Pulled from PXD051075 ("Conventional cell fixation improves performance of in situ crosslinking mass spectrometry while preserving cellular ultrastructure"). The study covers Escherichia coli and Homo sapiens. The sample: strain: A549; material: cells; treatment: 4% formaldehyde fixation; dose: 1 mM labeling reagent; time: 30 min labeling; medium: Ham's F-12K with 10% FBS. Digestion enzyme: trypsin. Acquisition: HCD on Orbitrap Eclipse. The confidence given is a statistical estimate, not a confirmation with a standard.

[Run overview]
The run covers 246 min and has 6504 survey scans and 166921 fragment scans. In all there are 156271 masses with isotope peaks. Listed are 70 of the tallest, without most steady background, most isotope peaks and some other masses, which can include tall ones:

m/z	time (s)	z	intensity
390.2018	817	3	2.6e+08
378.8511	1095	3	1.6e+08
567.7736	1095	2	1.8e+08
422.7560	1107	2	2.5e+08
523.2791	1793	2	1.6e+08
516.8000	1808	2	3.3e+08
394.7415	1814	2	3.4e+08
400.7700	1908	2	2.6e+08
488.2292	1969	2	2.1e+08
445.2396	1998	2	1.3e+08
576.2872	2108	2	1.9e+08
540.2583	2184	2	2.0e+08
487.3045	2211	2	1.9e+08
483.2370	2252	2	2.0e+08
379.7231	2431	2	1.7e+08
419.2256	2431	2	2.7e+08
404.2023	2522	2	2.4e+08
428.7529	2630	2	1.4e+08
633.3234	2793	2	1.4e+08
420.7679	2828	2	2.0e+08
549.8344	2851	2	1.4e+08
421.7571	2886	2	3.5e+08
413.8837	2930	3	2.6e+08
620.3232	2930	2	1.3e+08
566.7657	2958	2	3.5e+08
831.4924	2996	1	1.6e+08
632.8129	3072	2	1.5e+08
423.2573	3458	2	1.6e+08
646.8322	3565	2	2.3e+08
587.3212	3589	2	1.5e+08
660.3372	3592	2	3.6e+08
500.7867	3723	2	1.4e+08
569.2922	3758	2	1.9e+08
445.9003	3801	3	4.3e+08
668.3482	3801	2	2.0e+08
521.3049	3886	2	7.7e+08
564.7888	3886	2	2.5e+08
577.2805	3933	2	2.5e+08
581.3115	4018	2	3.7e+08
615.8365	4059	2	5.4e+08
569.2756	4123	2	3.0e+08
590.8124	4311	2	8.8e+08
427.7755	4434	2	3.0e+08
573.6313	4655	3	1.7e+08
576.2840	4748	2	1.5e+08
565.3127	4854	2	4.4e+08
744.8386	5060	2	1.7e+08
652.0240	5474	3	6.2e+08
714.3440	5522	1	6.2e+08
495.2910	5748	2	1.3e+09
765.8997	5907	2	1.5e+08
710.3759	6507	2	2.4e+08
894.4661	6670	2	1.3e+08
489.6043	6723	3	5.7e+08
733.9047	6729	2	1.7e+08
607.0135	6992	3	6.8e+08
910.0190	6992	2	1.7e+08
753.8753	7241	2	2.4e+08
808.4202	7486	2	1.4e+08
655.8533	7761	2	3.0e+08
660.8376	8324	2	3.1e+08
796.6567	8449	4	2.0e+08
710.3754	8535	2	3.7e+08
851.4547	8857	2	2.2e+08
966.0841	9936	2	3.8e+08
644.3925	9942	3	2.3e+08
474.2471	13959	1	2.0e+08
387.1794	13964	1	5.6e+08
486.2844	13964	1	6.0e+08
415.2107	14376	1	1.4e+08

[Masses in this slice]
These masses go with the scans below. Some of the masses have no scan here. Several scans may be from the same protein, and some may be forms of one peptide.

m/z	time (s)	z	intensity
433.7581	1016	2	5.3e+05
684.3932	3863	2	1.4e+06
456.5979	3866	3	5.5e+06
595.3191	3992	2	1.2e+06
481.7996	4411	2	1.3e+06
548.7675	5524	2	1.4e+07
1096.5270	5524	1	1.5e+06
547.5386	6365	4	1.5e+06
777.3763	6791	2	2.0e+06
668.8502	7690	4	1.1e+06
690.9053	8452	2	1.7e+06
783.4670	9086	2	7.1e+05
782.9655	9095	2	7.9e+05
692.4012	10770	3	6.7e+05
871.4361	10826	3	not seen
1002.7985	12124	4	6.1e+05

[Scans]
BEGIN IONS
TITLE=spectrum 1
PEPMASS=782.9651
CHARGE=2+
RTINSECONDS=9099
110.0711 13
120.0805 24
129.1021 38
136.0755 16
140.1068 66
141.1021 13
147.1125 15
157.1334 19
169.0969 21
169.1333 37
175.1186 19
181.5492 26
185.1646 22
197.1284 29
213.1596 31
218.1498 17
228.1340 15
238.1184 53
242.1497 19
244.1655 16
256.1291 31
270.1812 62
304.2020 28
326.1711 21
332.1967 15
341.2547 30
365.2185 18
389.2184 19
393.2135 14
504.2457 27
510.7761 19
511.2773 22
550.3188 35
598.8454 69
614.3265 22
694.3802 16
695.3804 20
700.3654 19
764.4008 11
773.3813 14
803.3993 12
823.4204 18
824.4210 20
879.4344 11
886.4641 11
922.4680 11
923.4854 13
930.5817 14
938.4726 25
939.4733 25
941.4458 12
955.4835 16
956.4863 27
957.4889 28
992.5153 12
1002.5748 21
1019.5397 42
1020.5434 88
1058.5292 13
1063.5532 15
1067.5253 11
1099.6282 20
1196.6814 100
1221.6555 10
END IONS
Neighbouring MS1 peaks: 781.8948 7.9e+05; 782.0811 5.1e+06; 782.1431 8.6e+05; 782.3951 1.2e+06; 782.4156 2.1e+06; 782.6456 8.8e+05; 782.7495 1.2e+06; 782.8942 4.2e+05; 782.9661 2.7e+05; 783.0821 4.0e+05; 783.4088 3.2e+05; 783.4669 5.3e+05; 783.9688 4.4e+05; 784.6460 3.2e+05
Plausible peptides:
#1 VLGVPPPQIFWK(prop)K | fairly confident
Protein: Palladin (PALLD, Q8WX93)
Annotated peaks: Imm-F (120.0805), y1-18 (129.1021), y1 (147.1125), a2 (185.1646), b2 (213.1596), b3 (270.1812), internal QIF (389.2184), y8^2+ (550.3188), y9^2+ (598.8454), y7 (1002.5748), y8 (1099.6282), y9 (1196.6814)

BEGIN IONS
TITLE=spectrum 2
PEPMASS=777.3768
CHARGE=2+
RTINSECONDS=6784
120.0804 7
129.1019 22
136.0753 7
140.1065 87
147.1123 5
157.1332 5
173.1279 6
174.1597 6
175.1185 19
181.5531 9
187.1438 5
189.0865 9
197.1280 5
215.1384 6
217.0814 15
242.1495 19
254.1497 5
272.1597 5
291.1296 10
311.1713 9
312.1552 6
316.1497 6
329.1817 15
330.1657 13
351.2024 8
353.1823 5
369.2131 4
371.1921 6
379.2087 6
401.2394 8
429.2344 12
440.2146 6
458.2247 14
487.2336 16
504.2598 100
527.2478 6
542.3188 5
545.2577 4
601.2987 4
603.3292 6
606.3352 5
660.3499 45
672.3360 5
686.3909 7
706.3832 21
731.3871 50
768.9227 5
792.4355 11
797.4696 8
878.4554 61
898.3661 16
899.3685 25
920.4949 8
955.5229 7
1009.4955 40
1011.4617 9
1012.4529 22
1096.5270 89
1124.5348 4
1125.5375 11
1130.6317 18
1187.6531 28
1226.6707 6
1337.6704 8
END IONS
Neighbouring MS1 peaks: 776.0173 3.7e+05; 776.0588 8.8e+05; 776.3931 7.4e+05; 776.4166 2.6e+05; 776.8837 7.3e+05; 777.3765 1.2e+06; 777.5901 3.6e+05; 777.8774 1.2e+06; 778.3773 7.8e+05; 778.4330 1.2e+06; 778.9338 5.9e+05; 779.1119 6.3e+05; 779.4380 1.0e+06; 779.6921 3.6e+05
Plausible peptides:
#1 SEGK(prop)SMFAGVPTMR | fairly confident
Protein: Surfeit locus protein 4 (SURF4, O15260)
Annotated peaks: Imm-F (120.0804), y1 (175.1185), a2 (189.0865), internal VP (197.1280), b2 (217.0814), internal GK(prop) (242.1495), internal GVP (254.1497), internal K(prop)S (272.1597), internal GK(prop)S-18 (311.1713), internal GK(prop)S (329.1817), internal EGK(prop)-18 (353.1823), internal EGK(prop) (371.1921), b4-18 (440.2146), b4 (458.2247), y4-17 (487.2336), y4 (504.2598), b5-18 (527.2478), b5 (545.2577), y5 (603.3292), y6 (660.3499), y7 (731.3871), y8 (878.4554), y9 (1009.4955), y10 (1096.5270), y12 (1337.6704)

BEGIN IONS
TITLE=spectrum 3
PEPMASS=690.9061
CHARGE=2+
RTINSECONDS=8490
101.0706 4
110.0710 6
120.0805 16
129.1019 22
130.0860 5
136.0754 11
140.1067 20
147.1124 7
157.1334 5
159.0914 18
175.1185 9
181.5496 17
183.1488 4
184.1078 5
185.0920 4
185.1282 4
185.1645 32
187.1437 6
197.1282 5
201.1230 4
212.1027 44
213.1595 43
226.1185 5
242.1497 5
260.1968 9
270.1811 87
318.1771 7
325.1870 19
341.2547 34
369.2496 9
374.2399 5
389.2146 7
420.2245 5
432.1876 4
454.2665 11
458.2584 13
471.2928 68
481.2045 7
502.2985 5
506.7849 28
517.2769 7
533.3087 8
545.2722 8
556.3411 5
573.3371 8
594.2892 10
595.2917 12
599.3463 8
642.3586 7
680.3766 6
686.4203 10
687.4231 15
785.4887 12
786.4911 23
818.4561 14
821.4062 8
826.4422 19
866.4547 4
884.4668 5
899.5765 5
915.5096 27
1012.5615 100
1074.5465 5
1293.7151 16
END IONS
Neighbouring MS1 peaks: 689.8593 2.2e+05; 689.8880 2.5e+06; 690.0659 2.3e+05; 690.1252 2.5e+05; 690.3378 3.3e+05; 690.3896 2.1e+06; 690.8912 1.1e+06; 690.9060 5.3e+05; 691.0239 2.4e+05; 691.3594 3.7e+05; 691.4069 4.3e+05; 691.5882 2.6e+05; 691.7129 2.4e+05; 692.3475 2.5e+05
Against scan 1, the neutral mass is about 184.12 Da lighter. Shared peaks include scan 1's b2, b3 and y1. Shifted by that mass, divided by the ion's charge: that scan's y7 to 818.4561 (y6 here), y8 to 915.5096 (y7 here), y8^2+ to 458.2584 (y7^2+ here), y9 to 1012.5615 (y8 here), y9^2+ to 506.7849 (y8^2+ here).
Plausible peptides:
#1 VLGVPPPQIFWK | confident
Protein: Palladin (PALLD, Q8WX93)
Annotated peaks: Imm-Q (101.0706), Imm-F (120.0805), y1-18 (129.1019), y1-17 (130.0860), y1 (147.1124), Imm-W (159.0914), a2 (185.1645), internal VP (197.1282), b2 (213.1595), internal PQ (226.1185), internal QI (242.1497), b3 (270.1811), a4 (341.2547), b4 (369.2496), internal PPPQ (420.2245), y7^2+ (458.2584), y8^2+ (506.7849), internal PPPQI (533.3087), internal PPPQIF (680.3766), y6 (818.4561), y7 (915.5096), y8 (1012.5615)

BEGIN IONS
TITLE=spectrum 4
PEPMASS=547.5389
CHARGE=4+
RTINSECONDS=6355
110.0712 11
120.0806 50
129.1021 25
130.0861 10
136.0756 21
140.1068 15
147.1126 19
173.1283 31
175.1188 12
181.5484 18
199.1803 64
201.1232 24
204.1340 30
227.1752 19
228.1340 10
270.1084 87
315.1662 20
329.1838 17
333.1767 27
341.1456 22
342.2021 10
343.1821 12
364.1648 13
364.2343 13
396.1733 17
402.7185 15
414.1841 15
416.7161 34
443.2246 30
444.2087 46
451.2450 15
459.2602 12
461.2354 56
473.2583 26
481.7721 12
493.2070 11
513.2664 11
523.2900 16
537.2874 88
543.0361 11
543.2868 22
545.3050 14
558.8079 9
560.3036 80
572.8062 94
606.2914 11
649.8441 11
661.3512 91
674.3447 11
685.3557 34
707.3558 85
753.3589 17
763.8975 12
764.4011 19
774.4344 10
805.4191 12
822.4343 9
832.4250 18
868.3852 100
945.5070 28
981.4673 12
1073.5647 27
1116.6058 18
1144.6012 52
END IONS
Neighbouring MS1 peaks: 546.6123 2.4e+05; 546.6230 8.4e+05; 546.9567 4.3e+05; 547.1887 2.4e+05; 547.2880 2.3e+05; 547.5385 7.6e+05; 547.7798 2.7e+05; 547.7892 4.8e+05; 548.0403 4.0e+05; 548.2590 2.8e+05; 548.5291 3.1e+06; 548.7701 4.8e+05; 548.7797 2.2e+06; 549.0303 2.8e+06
Plausible peptides:
#1 FFRPHFLQAPGDLTVQEGK | confident
Protein: Palladin (PALLD, Q8WX93)
Annotated peaks: Imm-H (110.0712), Imm-F (120.0806), y1-18 (129.1021), y1-17 (130.0861), y1 (147.1126), internal TV-28 (173.1283), internal TV (201.1232), y2 (204.1340), internal VQ (228.1340), internal PGD (270.1084), y3-18 (315.1662), internal TVQ (329.1838), y3 (333.1767), internal APGD (341.1456), b5^2+ (343.1821), b6^2+ (416.7161), y4-18 (443.2246), y4-17 (444.2087), b3 (451.2450), y4 (461.2354), b7^2+ (473.2583), y10-18^2+ (513.2664), b8^2+ (537.2874), precursor-18^4+ (543.0361), b14^3+ (543.2868), y5 (560.3036), b9^2+ (572.8062), b11^2+ (649.8441), y6 (661.3512), b5 (685.3557), b12^2+ (707.3558), b13^2+ (763.8975), b13^2+ M+1 (764.4011), y7 (774.4344), b14-18^2+ (805.4191), b6 (832.4250), b7 (945.5070), b8 (1073.5647), a9 (1116.6058), b9 (1144.6012)

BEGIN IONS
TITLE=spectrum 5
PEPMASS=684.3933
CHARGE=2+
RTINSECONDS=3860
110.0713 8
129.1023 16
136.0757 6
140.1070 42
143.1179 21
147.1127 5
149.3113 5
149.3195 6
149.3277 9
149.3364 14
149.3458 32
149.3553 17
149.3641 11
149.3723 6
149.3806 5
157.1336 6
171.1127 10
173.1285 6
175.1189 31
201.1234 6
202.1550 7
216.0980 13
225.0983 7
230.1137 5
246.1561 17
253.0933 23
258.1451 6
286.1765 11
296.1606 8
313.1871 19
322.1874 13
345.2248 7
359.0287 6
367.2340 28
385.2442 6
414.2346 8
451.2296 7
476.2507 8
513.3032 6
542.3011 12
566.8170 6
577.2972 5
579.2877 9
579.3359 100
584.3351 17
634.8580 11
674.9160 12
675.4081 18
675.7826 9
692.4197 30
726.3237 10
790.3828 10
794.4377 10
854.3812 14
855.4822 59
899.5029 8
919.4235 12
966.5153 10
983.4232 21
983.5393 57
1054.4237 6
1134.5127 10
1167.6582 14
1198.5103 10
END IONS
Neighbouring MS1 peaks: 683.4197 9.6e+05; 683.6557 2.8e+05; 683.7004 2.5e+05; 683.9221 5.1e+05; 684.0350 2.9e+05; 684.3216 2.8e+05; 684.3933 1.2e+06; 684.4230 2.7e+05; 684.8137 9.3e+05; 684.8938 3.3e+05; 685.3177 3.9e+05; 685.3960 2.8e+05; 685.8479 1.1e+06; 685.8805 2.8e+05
Plausible peptides:
#1 VTK(prop)QYLPHVAR | fairly confident
Protein: Surfeit locus protein 4 (SURF4, O15260)
Annotated peaks: Imm-H (110.0713), Imm-Y (136.0757), internal VA-28 (143.1179), internal VA (171.1127), a2 (173.1285), y1 (175.1189), b2 (201.1234), y2 (246.1561), internal TK(prop) (286.1765), internal K(prop)Q (313.1871), y3 (345.2248), b3-18 (367.2340), b3 (385.2442), internal TK(prop)Q (414.2346), internal K(prop)QY (476.2507), b4 (513.3032), internal TK(prop)QY (577.2972), y5 (579.3359), y9^2+ (584.3351), y10^2+ (634.8580), y6 (692.4197), y7 (855.4822), y8-17 (966.5153), y8 (983.5393), y9 (1167.6582)

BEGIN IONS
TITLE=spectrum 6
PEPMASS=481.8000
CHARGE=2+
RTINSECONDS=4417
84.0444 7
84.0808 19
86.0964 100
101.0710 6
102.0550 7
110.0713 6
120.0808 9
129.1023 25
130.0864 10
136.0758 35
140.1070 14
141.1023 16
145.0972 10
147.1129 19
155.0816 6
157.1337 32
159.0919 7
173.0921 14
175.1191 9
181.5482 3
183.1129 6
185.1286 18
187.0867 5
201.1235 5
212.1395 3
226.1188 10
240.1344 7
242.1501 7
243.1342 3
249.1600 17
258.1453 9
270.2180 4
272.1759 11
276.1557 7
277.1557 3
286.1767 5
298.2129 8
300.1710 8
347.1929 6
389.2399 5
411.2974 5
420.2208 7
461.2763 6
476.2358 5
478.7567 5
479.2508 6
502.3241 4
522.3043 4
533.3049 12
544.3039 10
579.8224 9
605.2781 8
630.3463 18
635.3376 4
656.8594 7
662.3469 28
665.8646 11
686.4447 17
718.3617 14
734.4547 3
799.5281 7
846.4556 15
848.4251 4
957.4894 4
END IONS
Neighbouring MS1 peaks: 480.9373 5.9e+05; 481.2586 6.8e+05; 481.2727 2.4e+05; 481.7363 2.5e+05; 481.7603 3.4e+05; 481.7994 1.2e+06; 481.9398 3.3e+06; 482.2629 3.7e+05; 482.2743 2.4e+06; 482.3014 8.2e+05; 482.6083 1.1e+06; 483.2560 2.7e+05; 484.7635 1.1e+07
Plausible peptides:
#1 YLK(prop)IIEK | fairly confident
Protein: AP-1 complex subunit mu-1 (AP1M1, Q9BXS5)
Annotated peaks: Imm-E-18 (84.0444), Imm-K-17 (84.0808), Imm-L/I (86.0964), Imm-E (102.0550), y1-18 (129.1023), y1-17 (130.0864), Imm-Y (136.0758), y1 (147.1129), a2 (249.1600), y2-18 (258.1453), y2 (276.1557), b2 (277.1557), y3 (389.2399), internal LK(prop)I (411.2974), b3 (461.2763), y4 (502.3241), y5 (686.4447), y6 (799.5281)

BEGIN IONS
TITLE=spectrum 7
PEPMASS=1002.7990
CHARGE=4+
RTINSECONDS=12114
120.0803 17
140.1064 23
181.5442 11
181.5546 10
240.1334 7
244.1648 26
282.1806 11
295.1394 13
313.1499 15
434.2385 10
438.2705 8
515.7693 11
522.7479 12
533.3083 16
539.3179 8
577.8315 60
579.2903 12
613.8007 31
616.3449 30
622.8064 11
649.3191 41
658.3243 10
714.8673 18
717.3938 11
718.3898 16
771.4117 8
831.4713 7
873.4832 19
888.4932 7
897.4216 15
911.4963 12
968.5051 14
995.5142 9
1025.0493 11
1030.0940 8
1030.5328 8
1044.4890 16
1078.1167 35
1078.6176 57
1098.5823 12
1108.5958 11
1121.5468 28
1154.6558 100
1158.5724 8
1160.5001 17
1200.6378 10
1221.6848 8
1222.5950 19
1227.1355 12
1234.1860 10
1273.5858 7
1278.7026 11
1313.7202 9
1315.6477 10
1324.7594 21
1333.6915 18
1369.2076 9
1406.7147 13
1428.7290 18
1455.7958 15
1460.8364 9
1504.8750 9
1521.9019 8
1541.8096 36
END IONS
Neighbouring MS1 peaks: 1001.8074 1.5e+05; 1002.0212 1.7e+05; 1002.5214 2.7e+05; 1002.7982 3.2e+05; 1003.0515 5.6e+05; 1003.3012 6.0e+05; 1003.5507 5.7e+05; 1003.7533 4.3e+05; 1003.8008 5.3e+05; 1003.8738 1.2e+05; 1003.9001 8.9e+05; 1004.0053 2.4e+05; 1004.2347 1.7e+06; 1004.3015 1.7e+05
Plausible peptides:
#1 FGHSQTPAAFLSALLPSQPPPAAVNALGLPK(prop)GVTPAGFPK | tentative
Protein: Palladin (PALLD, Q8WX93), if the peptide is right
Annotated peaks: Imm-F (120.0803), internal PAA (240.1334), y2 (244.1648), internal PK(prop) (282.1806), internal PSQ-18 (295.1394), internal PSQ (313.1499), internal PPPAA (434.2385), internal PK(prop)GV (438.2705), b10^2+ (522.7479), internal PPPAAV (533.3083), internal PK(prop)GVT (539.3179), y11^2+ (577.8315), b11^2+ (579.2903), b12-18^2+ (613.8007), y6 (616.3449), b12^2+ (622.8064), b13-18^2+ (649.3191), b13^2+ (658.3243), b14^2+ (714.8673), y7 (717.3938), b15^2+ (771.4117), y9 (873.4832), b9 (897.4216), b10 (1044.4890), y22^2+ (1078.1167), y22^2+ M+1 (1078.6176), y11 (1154.6558), y25^2+ (1234.1860), b13 (1315.6477), y13 (1324.7594), b14 (1428.7290), b15 (1541.8096)

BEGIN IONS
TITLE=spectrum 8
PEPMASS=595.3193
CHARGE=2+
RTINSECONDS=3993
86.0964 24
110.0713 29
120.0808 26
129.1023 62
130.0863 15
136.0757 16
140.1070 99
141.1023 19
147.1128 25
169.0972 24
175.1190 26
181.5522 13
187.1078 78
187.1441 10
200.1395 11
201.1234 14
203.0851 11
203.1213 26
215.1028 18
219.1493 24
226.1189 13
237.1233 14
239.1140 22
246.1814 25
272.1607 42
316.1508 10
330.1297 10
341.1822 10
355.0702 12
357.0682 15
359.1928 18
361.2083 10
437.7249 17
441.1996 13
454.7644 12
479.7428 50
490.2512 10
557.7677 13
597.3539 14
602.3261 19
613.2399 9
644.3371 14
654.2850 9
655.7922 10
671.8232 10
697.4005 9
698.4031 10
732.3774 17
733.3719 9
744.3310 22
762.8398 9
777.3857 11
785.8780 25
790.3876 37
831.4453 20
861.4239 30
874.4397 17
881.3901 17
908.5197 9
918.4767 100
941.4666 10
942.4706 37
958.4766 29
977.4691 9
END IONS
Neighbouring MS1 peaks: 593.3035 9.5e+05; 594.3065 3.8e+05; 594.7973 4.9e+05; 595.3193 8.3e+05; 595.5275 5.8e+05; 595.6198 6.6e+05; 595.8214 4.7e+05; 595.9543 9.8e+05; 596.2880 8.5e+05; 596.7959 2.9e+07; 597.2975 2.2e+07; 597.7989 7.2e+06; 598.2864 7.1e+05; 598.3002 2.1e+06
Plausible peptides:
#1 SK(prop)SVELEDVK | fairly confident
Protein: AP-1 complex subunit mu-1 (AP1M1, Q9BXS5)
Annotated peaks: Imm-L/I (86.0964), y1-18 (129.1023), y1-17 (130.0863), y1 (147.1128), y2 (246.1814), b2 (272.1607), internal SVE (316.1508), b3-18 (341.1822), b3 (359.1928), y3 (361.2083), y4 (490.2512), y6 (732.3774), y7 (831.4453), y8 (918.4767)

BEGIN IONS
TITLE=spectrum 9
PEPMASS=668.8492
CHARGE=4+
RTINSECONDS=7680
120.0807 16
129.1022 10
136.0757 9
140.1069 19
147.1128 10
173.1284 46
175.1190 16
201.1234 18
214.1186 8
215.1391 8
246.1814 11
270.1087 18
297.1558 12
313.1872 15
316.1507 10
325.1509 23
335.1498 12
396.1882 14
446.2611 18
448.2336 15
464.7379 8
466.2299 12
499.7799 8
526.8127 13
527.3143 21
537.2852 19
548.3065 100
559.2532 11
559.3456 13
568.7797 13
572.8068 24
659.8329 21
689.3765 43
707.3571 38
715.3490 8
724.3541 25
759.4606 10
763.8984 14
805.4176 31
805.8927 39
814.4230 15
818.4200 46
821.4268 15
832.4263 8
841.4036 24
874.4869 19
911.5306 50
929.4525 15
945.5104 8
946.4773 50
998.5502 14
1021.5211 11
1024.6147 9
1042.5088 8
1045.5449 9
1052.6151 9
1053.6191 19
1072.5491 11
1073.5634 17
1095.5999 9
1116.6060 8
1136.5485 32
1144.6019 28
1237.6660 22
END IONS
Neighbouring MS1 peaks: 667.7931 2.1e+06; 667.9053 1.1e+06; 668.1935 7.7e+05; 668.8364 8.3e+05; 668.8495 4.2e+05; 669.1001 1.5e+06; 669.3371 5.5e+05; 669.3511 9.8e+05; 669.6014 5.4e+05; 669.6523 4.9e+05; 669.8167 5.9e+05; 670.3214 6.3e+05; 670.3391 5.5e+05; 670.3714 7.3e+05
Relative to scan 4, the neutral mass is about 485.24 Da heavier. Shared peaks include that scan's b6, b7, b8, b8^2+, b9, b9^2+, b12^2+ and b13^2+. Moved by the same mass: scan 4's y2 to 689.3765 (y5 here), y3 to 818.4200 (y6 here), y4 to 946.4773 (y7 here), y5 to 1045.5449 (y8 here).
Plausible peptides:
#1 FFRPHFLQAPGDLTVQEGK(prop)LC(cam)R | fairly confident
Protein: Palladin (PALLD, Q8WX93)
Annotated peaks: Imm-F (120.0807), internal TV-28 (173.1284), y1 (175.1190), internal TV (201.1234), internal LT (215.1391), internal PGD (270.1087), internal QAP (297.1558), internal LQA (313.1872), y2 (335.1498), y3 (448.2336), b8^2+ (537.2852), b9^2+ (572.8068), y5 (689.3765), b12^2+ (707.3571), b13^2+ (763.8984), b14-18^2+ (805.4176), b14^2+ (814.4230), y6 (818.4200), b6 (832.4263), y7-17 (929.4525), b7 (945.5104), y7 (946.4773), y8 (1045.5449), b8 (1073.5634), a9 (1116.6060), b9 (1144.6019)

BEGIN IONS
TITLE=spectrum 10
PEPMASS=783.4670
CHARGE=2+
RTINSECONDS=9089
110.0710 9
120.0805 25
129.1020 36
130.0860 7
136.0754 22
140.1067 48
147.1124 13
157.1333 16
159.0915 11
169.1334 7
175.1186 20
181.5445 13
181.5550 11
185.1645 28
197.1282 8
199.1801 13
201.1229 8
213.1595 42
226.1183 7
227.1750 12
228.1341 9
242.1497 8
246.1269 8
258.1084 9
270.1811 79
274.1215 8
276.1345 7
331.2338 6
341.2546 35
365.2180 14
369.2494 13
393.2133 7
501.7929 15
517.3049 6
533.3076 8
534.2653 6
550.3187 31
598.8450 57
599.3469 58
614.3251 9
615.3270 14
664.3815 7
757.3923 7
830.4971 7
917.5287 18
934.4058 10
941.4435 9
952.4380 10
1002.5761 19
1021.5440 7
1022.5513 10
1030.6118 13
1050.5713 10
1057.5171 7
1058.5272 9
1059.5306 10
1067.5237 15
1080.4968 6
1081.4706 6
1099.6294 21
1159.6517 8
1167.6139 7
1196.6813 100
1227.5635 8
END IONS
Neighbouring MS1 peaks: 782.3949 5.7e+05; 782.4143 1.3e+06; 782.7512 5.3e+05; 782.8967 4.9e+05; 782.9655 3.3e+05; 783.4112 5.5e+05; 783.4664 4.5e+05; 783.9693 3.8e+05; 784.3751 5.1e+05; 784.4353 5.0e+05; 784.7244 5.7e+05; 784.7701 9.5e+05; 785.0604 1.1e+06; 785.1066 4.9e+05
Plausible peptides:
#1 VLGVPPPQIFWK(prop)K with an M+1 precursor | fairly confident
Protein: Palladin (PALLD, Q8WX93)
Annotated peaks: Imm-F (120.0805), y1-18 (129.1020), y1-17 (130.0860), y1 (147.1124), Imm-W (159.0915), internal VP-28 (169.1334), a2 (185.1645), internal VP (197.1282), b2 (213.1595), internal PQ (226.1183), internal QI (242.1497), b3 (270.1811), y2 (331.2338), a4 (341.2546), b4 (369.2494), y7^2+ (501.7929), internal PPPQI (533.3076), y8^2+ (550.3187), y9^2+ (598.8450), y9^2+ M+1 (599.3469), y4 (664.3815), y7 (1002.5761), b10-18 (1030.6118), y8 (1099.6294), y9 (1196.6813)

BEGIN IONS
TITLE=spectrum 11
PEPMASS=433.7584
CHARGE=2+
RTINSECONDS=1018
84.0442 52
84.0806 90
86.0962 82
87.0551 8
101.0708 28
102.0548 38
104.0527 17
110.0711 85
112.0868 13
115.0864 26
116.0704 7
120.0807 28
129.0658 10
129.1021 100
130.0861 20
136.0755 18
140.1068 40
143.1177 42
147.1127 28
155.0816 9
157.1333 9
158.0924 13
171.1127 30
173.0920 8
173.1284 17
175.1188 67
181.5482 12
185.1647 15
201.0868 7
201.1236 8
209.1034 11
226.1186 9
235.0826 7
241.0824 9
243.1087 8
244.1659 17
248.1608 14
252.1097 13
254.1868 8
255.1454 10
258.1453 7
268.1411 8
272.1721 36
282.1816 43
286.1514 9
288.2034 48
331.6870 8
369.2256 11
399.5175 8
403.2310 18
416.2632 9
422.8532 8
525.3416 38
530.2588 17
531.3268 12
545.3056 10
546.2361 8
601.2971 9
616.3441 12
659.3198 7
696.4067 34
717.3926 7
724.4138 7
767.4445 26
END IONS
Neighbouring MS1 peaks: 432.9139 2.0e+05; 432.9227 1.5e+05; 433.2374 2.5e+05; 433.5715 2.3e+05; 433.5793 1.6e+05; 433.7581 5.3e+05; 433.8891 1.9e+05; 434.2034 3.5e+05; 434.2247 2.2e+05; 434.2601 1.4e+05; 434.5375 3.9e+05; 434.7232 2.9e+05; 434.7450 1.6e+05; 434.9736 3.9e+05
Plausible peptides:
#1 VAGNPK(prop)PK | fairly confident
Protein: Palladin (PALLD, Q8WX93)
Annotated peaks: Imm-K-17 (84.0806), Imm-N (87.0551), y1-18 (129.1021), y1-17 (130.0861), a2 (143.1177), y1 (147.1127), b2 (171.1127), y2 (244.1659), y4 (525.3416), y6 (696.4067), y7 (767.4445)

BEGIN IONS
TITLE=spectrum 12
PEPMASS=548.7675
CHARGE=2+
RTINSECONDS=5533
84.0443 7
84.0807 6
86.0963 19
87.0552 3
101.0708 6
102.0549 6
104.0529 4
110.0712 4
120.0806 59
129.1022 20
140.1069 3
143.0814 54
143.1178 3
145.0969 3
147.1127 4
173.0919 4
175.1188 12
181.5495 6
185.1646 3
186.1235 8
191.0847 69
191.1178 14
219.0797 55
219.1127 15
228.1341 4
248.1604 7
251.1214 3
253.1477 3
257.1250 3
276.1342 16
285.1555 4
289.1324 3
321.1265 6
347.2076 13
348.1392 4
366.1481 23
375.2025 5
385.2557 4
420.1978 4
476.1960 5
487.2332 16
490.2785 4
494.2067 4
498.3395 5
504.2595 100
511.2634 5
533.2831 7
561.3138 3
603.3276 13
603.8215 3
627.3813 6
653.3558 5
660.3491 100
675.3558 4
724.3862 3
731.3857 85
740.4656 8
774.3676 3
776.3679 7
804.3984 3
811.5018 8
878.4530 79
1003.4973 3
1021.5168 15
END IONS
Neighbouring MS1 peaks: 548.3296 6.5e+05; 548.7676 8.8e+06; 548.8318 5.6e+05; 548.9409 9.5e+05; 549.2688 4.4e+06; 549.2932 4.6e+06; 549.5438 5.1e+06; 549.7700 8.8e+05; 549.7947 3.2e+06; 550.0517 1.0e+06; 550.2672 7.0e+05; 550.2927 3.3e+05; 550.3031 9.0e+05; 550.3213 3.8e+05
Compared with scan 2, the neutral mass is about 457.22 Da lighter. The peaks in common include that scan's y1, y4, y5, y6, y7 and y8.
Plausible peptides:
#1 SMFAGVPTMR | confident
Protein: Surfeit locus protein 4 (SURF4, O15260)
Annotated peaks: Imm-M (104.0529), Imm-F (120.0806), y1 (175.1188), a2 (191.0847), internal FA-28 (191.1178), b2 (219.0797), internal FA (219.1127), internal AGV (228.1341), internal FAG (276.1342), y2-17 (289.1324), b3-18 (348.1392), b3 (366.1481), internal FAGV (375.2025), b5-18 (476.1960), y4-17 (487.2332), b5 (494.2067), y4 (504.2595), y5 (603.3276), y6 (660.3491), y7 (731.3857), y8 (878.4530)
Likely interfering peptide: AHGPGLEGGLVGKPAEFTIDTK, 4+, precursor 549.29. Ions: y1 (147.1127), y2 (248.1604), b5 (420.1978), b6 (533.2831), y6 (724.3862), b9 (776.3679), y9 (1021.5168)

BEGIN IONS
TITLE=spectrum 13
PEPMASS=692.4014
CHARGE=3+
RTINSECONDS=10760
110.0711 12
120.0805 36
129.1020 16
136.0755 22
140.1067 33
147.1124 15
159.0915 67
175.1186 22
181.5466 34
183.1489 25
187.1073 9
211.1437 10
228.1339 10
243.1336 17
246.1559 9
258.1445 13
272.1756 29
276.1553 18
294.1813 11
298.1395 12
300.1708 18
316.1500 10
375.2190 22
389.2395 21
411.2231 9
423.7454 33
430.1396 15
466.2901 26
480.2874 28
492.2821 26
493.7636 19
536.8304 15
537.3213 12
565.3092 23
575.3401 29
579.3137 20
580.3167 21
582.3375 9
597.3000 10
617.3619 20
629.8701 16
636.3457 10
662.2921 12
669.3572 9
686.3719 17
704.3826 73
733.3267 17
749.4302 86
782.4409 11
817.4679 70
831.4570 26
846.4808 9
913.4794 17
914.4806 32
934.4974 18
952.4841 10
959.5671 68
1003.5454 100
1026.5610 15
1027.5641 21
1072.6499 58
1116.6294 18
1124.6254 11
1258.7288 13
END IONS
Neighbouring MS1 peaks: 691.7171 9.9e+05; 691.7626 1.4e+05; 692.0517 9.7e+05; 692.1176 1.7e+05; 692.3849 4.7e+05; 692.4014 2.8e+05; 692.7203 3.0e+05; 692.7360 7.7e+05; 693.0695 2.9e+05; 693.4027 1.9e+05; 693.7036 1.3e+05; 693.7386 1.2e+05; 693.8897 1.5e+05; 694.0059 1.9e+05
Plausible peptides:
#1 LNTHVK(prop)PLIWIESVIEK | fairly confident
Protein: AP-1 complex subunit mu-1 (AP1M1, Q9BXS5)
Annotated peaks: Imm-H (110.0711), y1-18 (129.1020), y1 (147.1124), Imm-W (159.0915), internal PL-28 (183.1489), internal SV (187.1073), internal PL (211.1437), b2 (228.1339), internal IE (243.1336), y2-18 (258.1445), internal IW-28 (272.1756), y2 (276.1553), internal ESV-18 (298.1395), internal IW (300.1708), internal ESV (316.1500), b6^2+ (375.2190), y3 (389.2395), b7^2+ (423.7454), b8^2+ (480.2874), y8-17^2+ (493.7636), b9^2+ (536.8304), b5 (565.3092), y5 (575.3401), b10^2+ (629.8701), y6-18 (686.3719), y6 (704.3826), b6 (749.4302), y7 (817.4679), b7 (846.4808), b8 (959.5671), y8 (1003.5454), b9 (1072.6499), y9 (1116.6294), b10 (1258.7288)

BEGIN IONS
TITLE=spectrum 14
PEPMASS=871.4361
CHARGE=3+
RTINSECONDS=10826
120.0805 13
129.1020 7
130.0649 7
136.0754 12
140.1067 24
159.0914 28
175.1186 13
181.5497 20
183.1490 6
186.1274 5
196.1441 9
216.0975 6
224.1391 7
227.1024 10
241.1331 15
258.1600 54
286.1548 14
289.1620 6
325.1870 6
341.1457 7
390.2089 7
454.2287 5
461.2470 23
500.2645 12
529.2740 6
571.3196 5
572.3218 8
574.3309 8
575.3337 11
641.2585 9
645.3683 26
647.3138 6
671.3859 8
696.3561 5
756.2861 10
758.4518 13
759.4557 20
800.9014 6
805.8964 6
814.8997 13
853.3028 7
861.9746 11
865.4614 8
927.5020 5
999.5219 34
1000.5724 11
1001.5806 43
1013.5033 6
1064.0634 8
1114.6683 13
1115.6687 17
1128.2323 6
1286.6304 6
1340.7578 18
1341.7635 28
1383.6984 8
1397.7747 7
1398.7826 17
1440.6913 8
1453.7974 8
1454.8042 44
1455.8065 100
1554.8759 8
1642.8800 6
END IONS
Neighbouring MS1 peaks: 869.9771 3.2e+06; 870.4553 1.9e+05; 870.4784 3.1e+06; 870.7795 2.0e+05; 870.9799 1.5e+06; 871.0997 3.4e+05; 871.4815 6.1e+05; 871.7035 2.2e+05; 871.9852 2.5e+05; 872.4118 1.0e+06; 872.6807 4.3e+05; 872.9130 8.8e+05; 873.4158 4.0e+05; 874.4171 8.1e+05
Plausible peptides:
#1 ETPLPIDPSMFPTWPAK(prop)SEQQR with an M+1 precursor | tentative
Protein: Cyclin-dependent kinase 11A (CDK11A, Q9UQ88) (or a close relative), if the peptide is right
Annotated peaks: Imm-F (120.0805), Imm-W (159.0914), y1 (175.1186), y8^2+ (500.2645), y5 (647.3138), y8 (999.5219), y11 (1383.6984)

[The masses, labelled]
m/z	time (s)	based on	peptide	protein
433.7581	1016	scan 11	VAGNPK(prop)PK	PALLD
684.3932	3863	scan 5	VTK(prop)QYLPHVAR	SURF4
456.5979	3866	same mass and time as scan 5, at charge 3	VTK(prop)QYLPHVAR	SURF4
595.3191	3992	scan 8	SK(prop)SVELEDVK	AP1M1
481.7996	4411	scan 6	YLK(prop)IIEK	AP1M1
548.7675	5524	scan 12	SMFAGVPTMR	SURF4
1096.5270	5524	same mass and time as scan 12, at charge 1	SMFAGVPTMR	SURF4
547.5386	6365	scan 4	FFRPHFLQAPGDLTVQEGK	PALLD
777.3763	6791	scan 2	SEGK(prop)SMFAGVPTMR	SURF4
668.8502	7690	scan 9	FFRPHFLQAPGDLTVQEGK(prop)LC(cam)R	PALLD
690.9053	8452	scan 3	VLGVPPPQIFWK	PALLD
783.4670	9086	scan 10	VLGVPPPQIFWK(prop)K with an M+1 precursor	PALLD
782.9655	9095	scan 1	VLGVPPPQIFWK(prop)K	PALLD
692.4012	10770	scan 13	LNTHVK(prop)PLIWIESVIEK	AP1M1
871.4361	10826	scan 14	ETPLPIDPSMFPTWPAK(prop)SEQQR with an M+1 precursor (only a guess)	CDK11A (or a close relative), if the peptide is right
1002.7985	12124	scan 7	FGHSQTPAAFLSALLPSQPPPAAVNALGLPK(prop)GVTPAGFPK (only a guess)	PALLD, if the peptide is right

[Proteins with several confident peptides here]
- Scans 1, 3, 4, 9, 10 and 11: 5 peptides of Palladin (PALLD, Q8WX93). These scans cover residues 1024-1031, 1132-1153 and 1257-1269 of its 1383 residues. Scan 7 may belong here too.
- Scans 2, 5 and 12: 3 peptides of Surfeit locus protein 4 (SURF4, O15260). These scans cover residues 20-30 and 136-149 of its 269 residues.
- Scans 6, 8 and 13: 3 peptides of AP-1 complex subunit mu-1 (AP1M1, Q9BXS5). These scans cover residues 228-237, 269-285 and 394-400 of its 423 residues.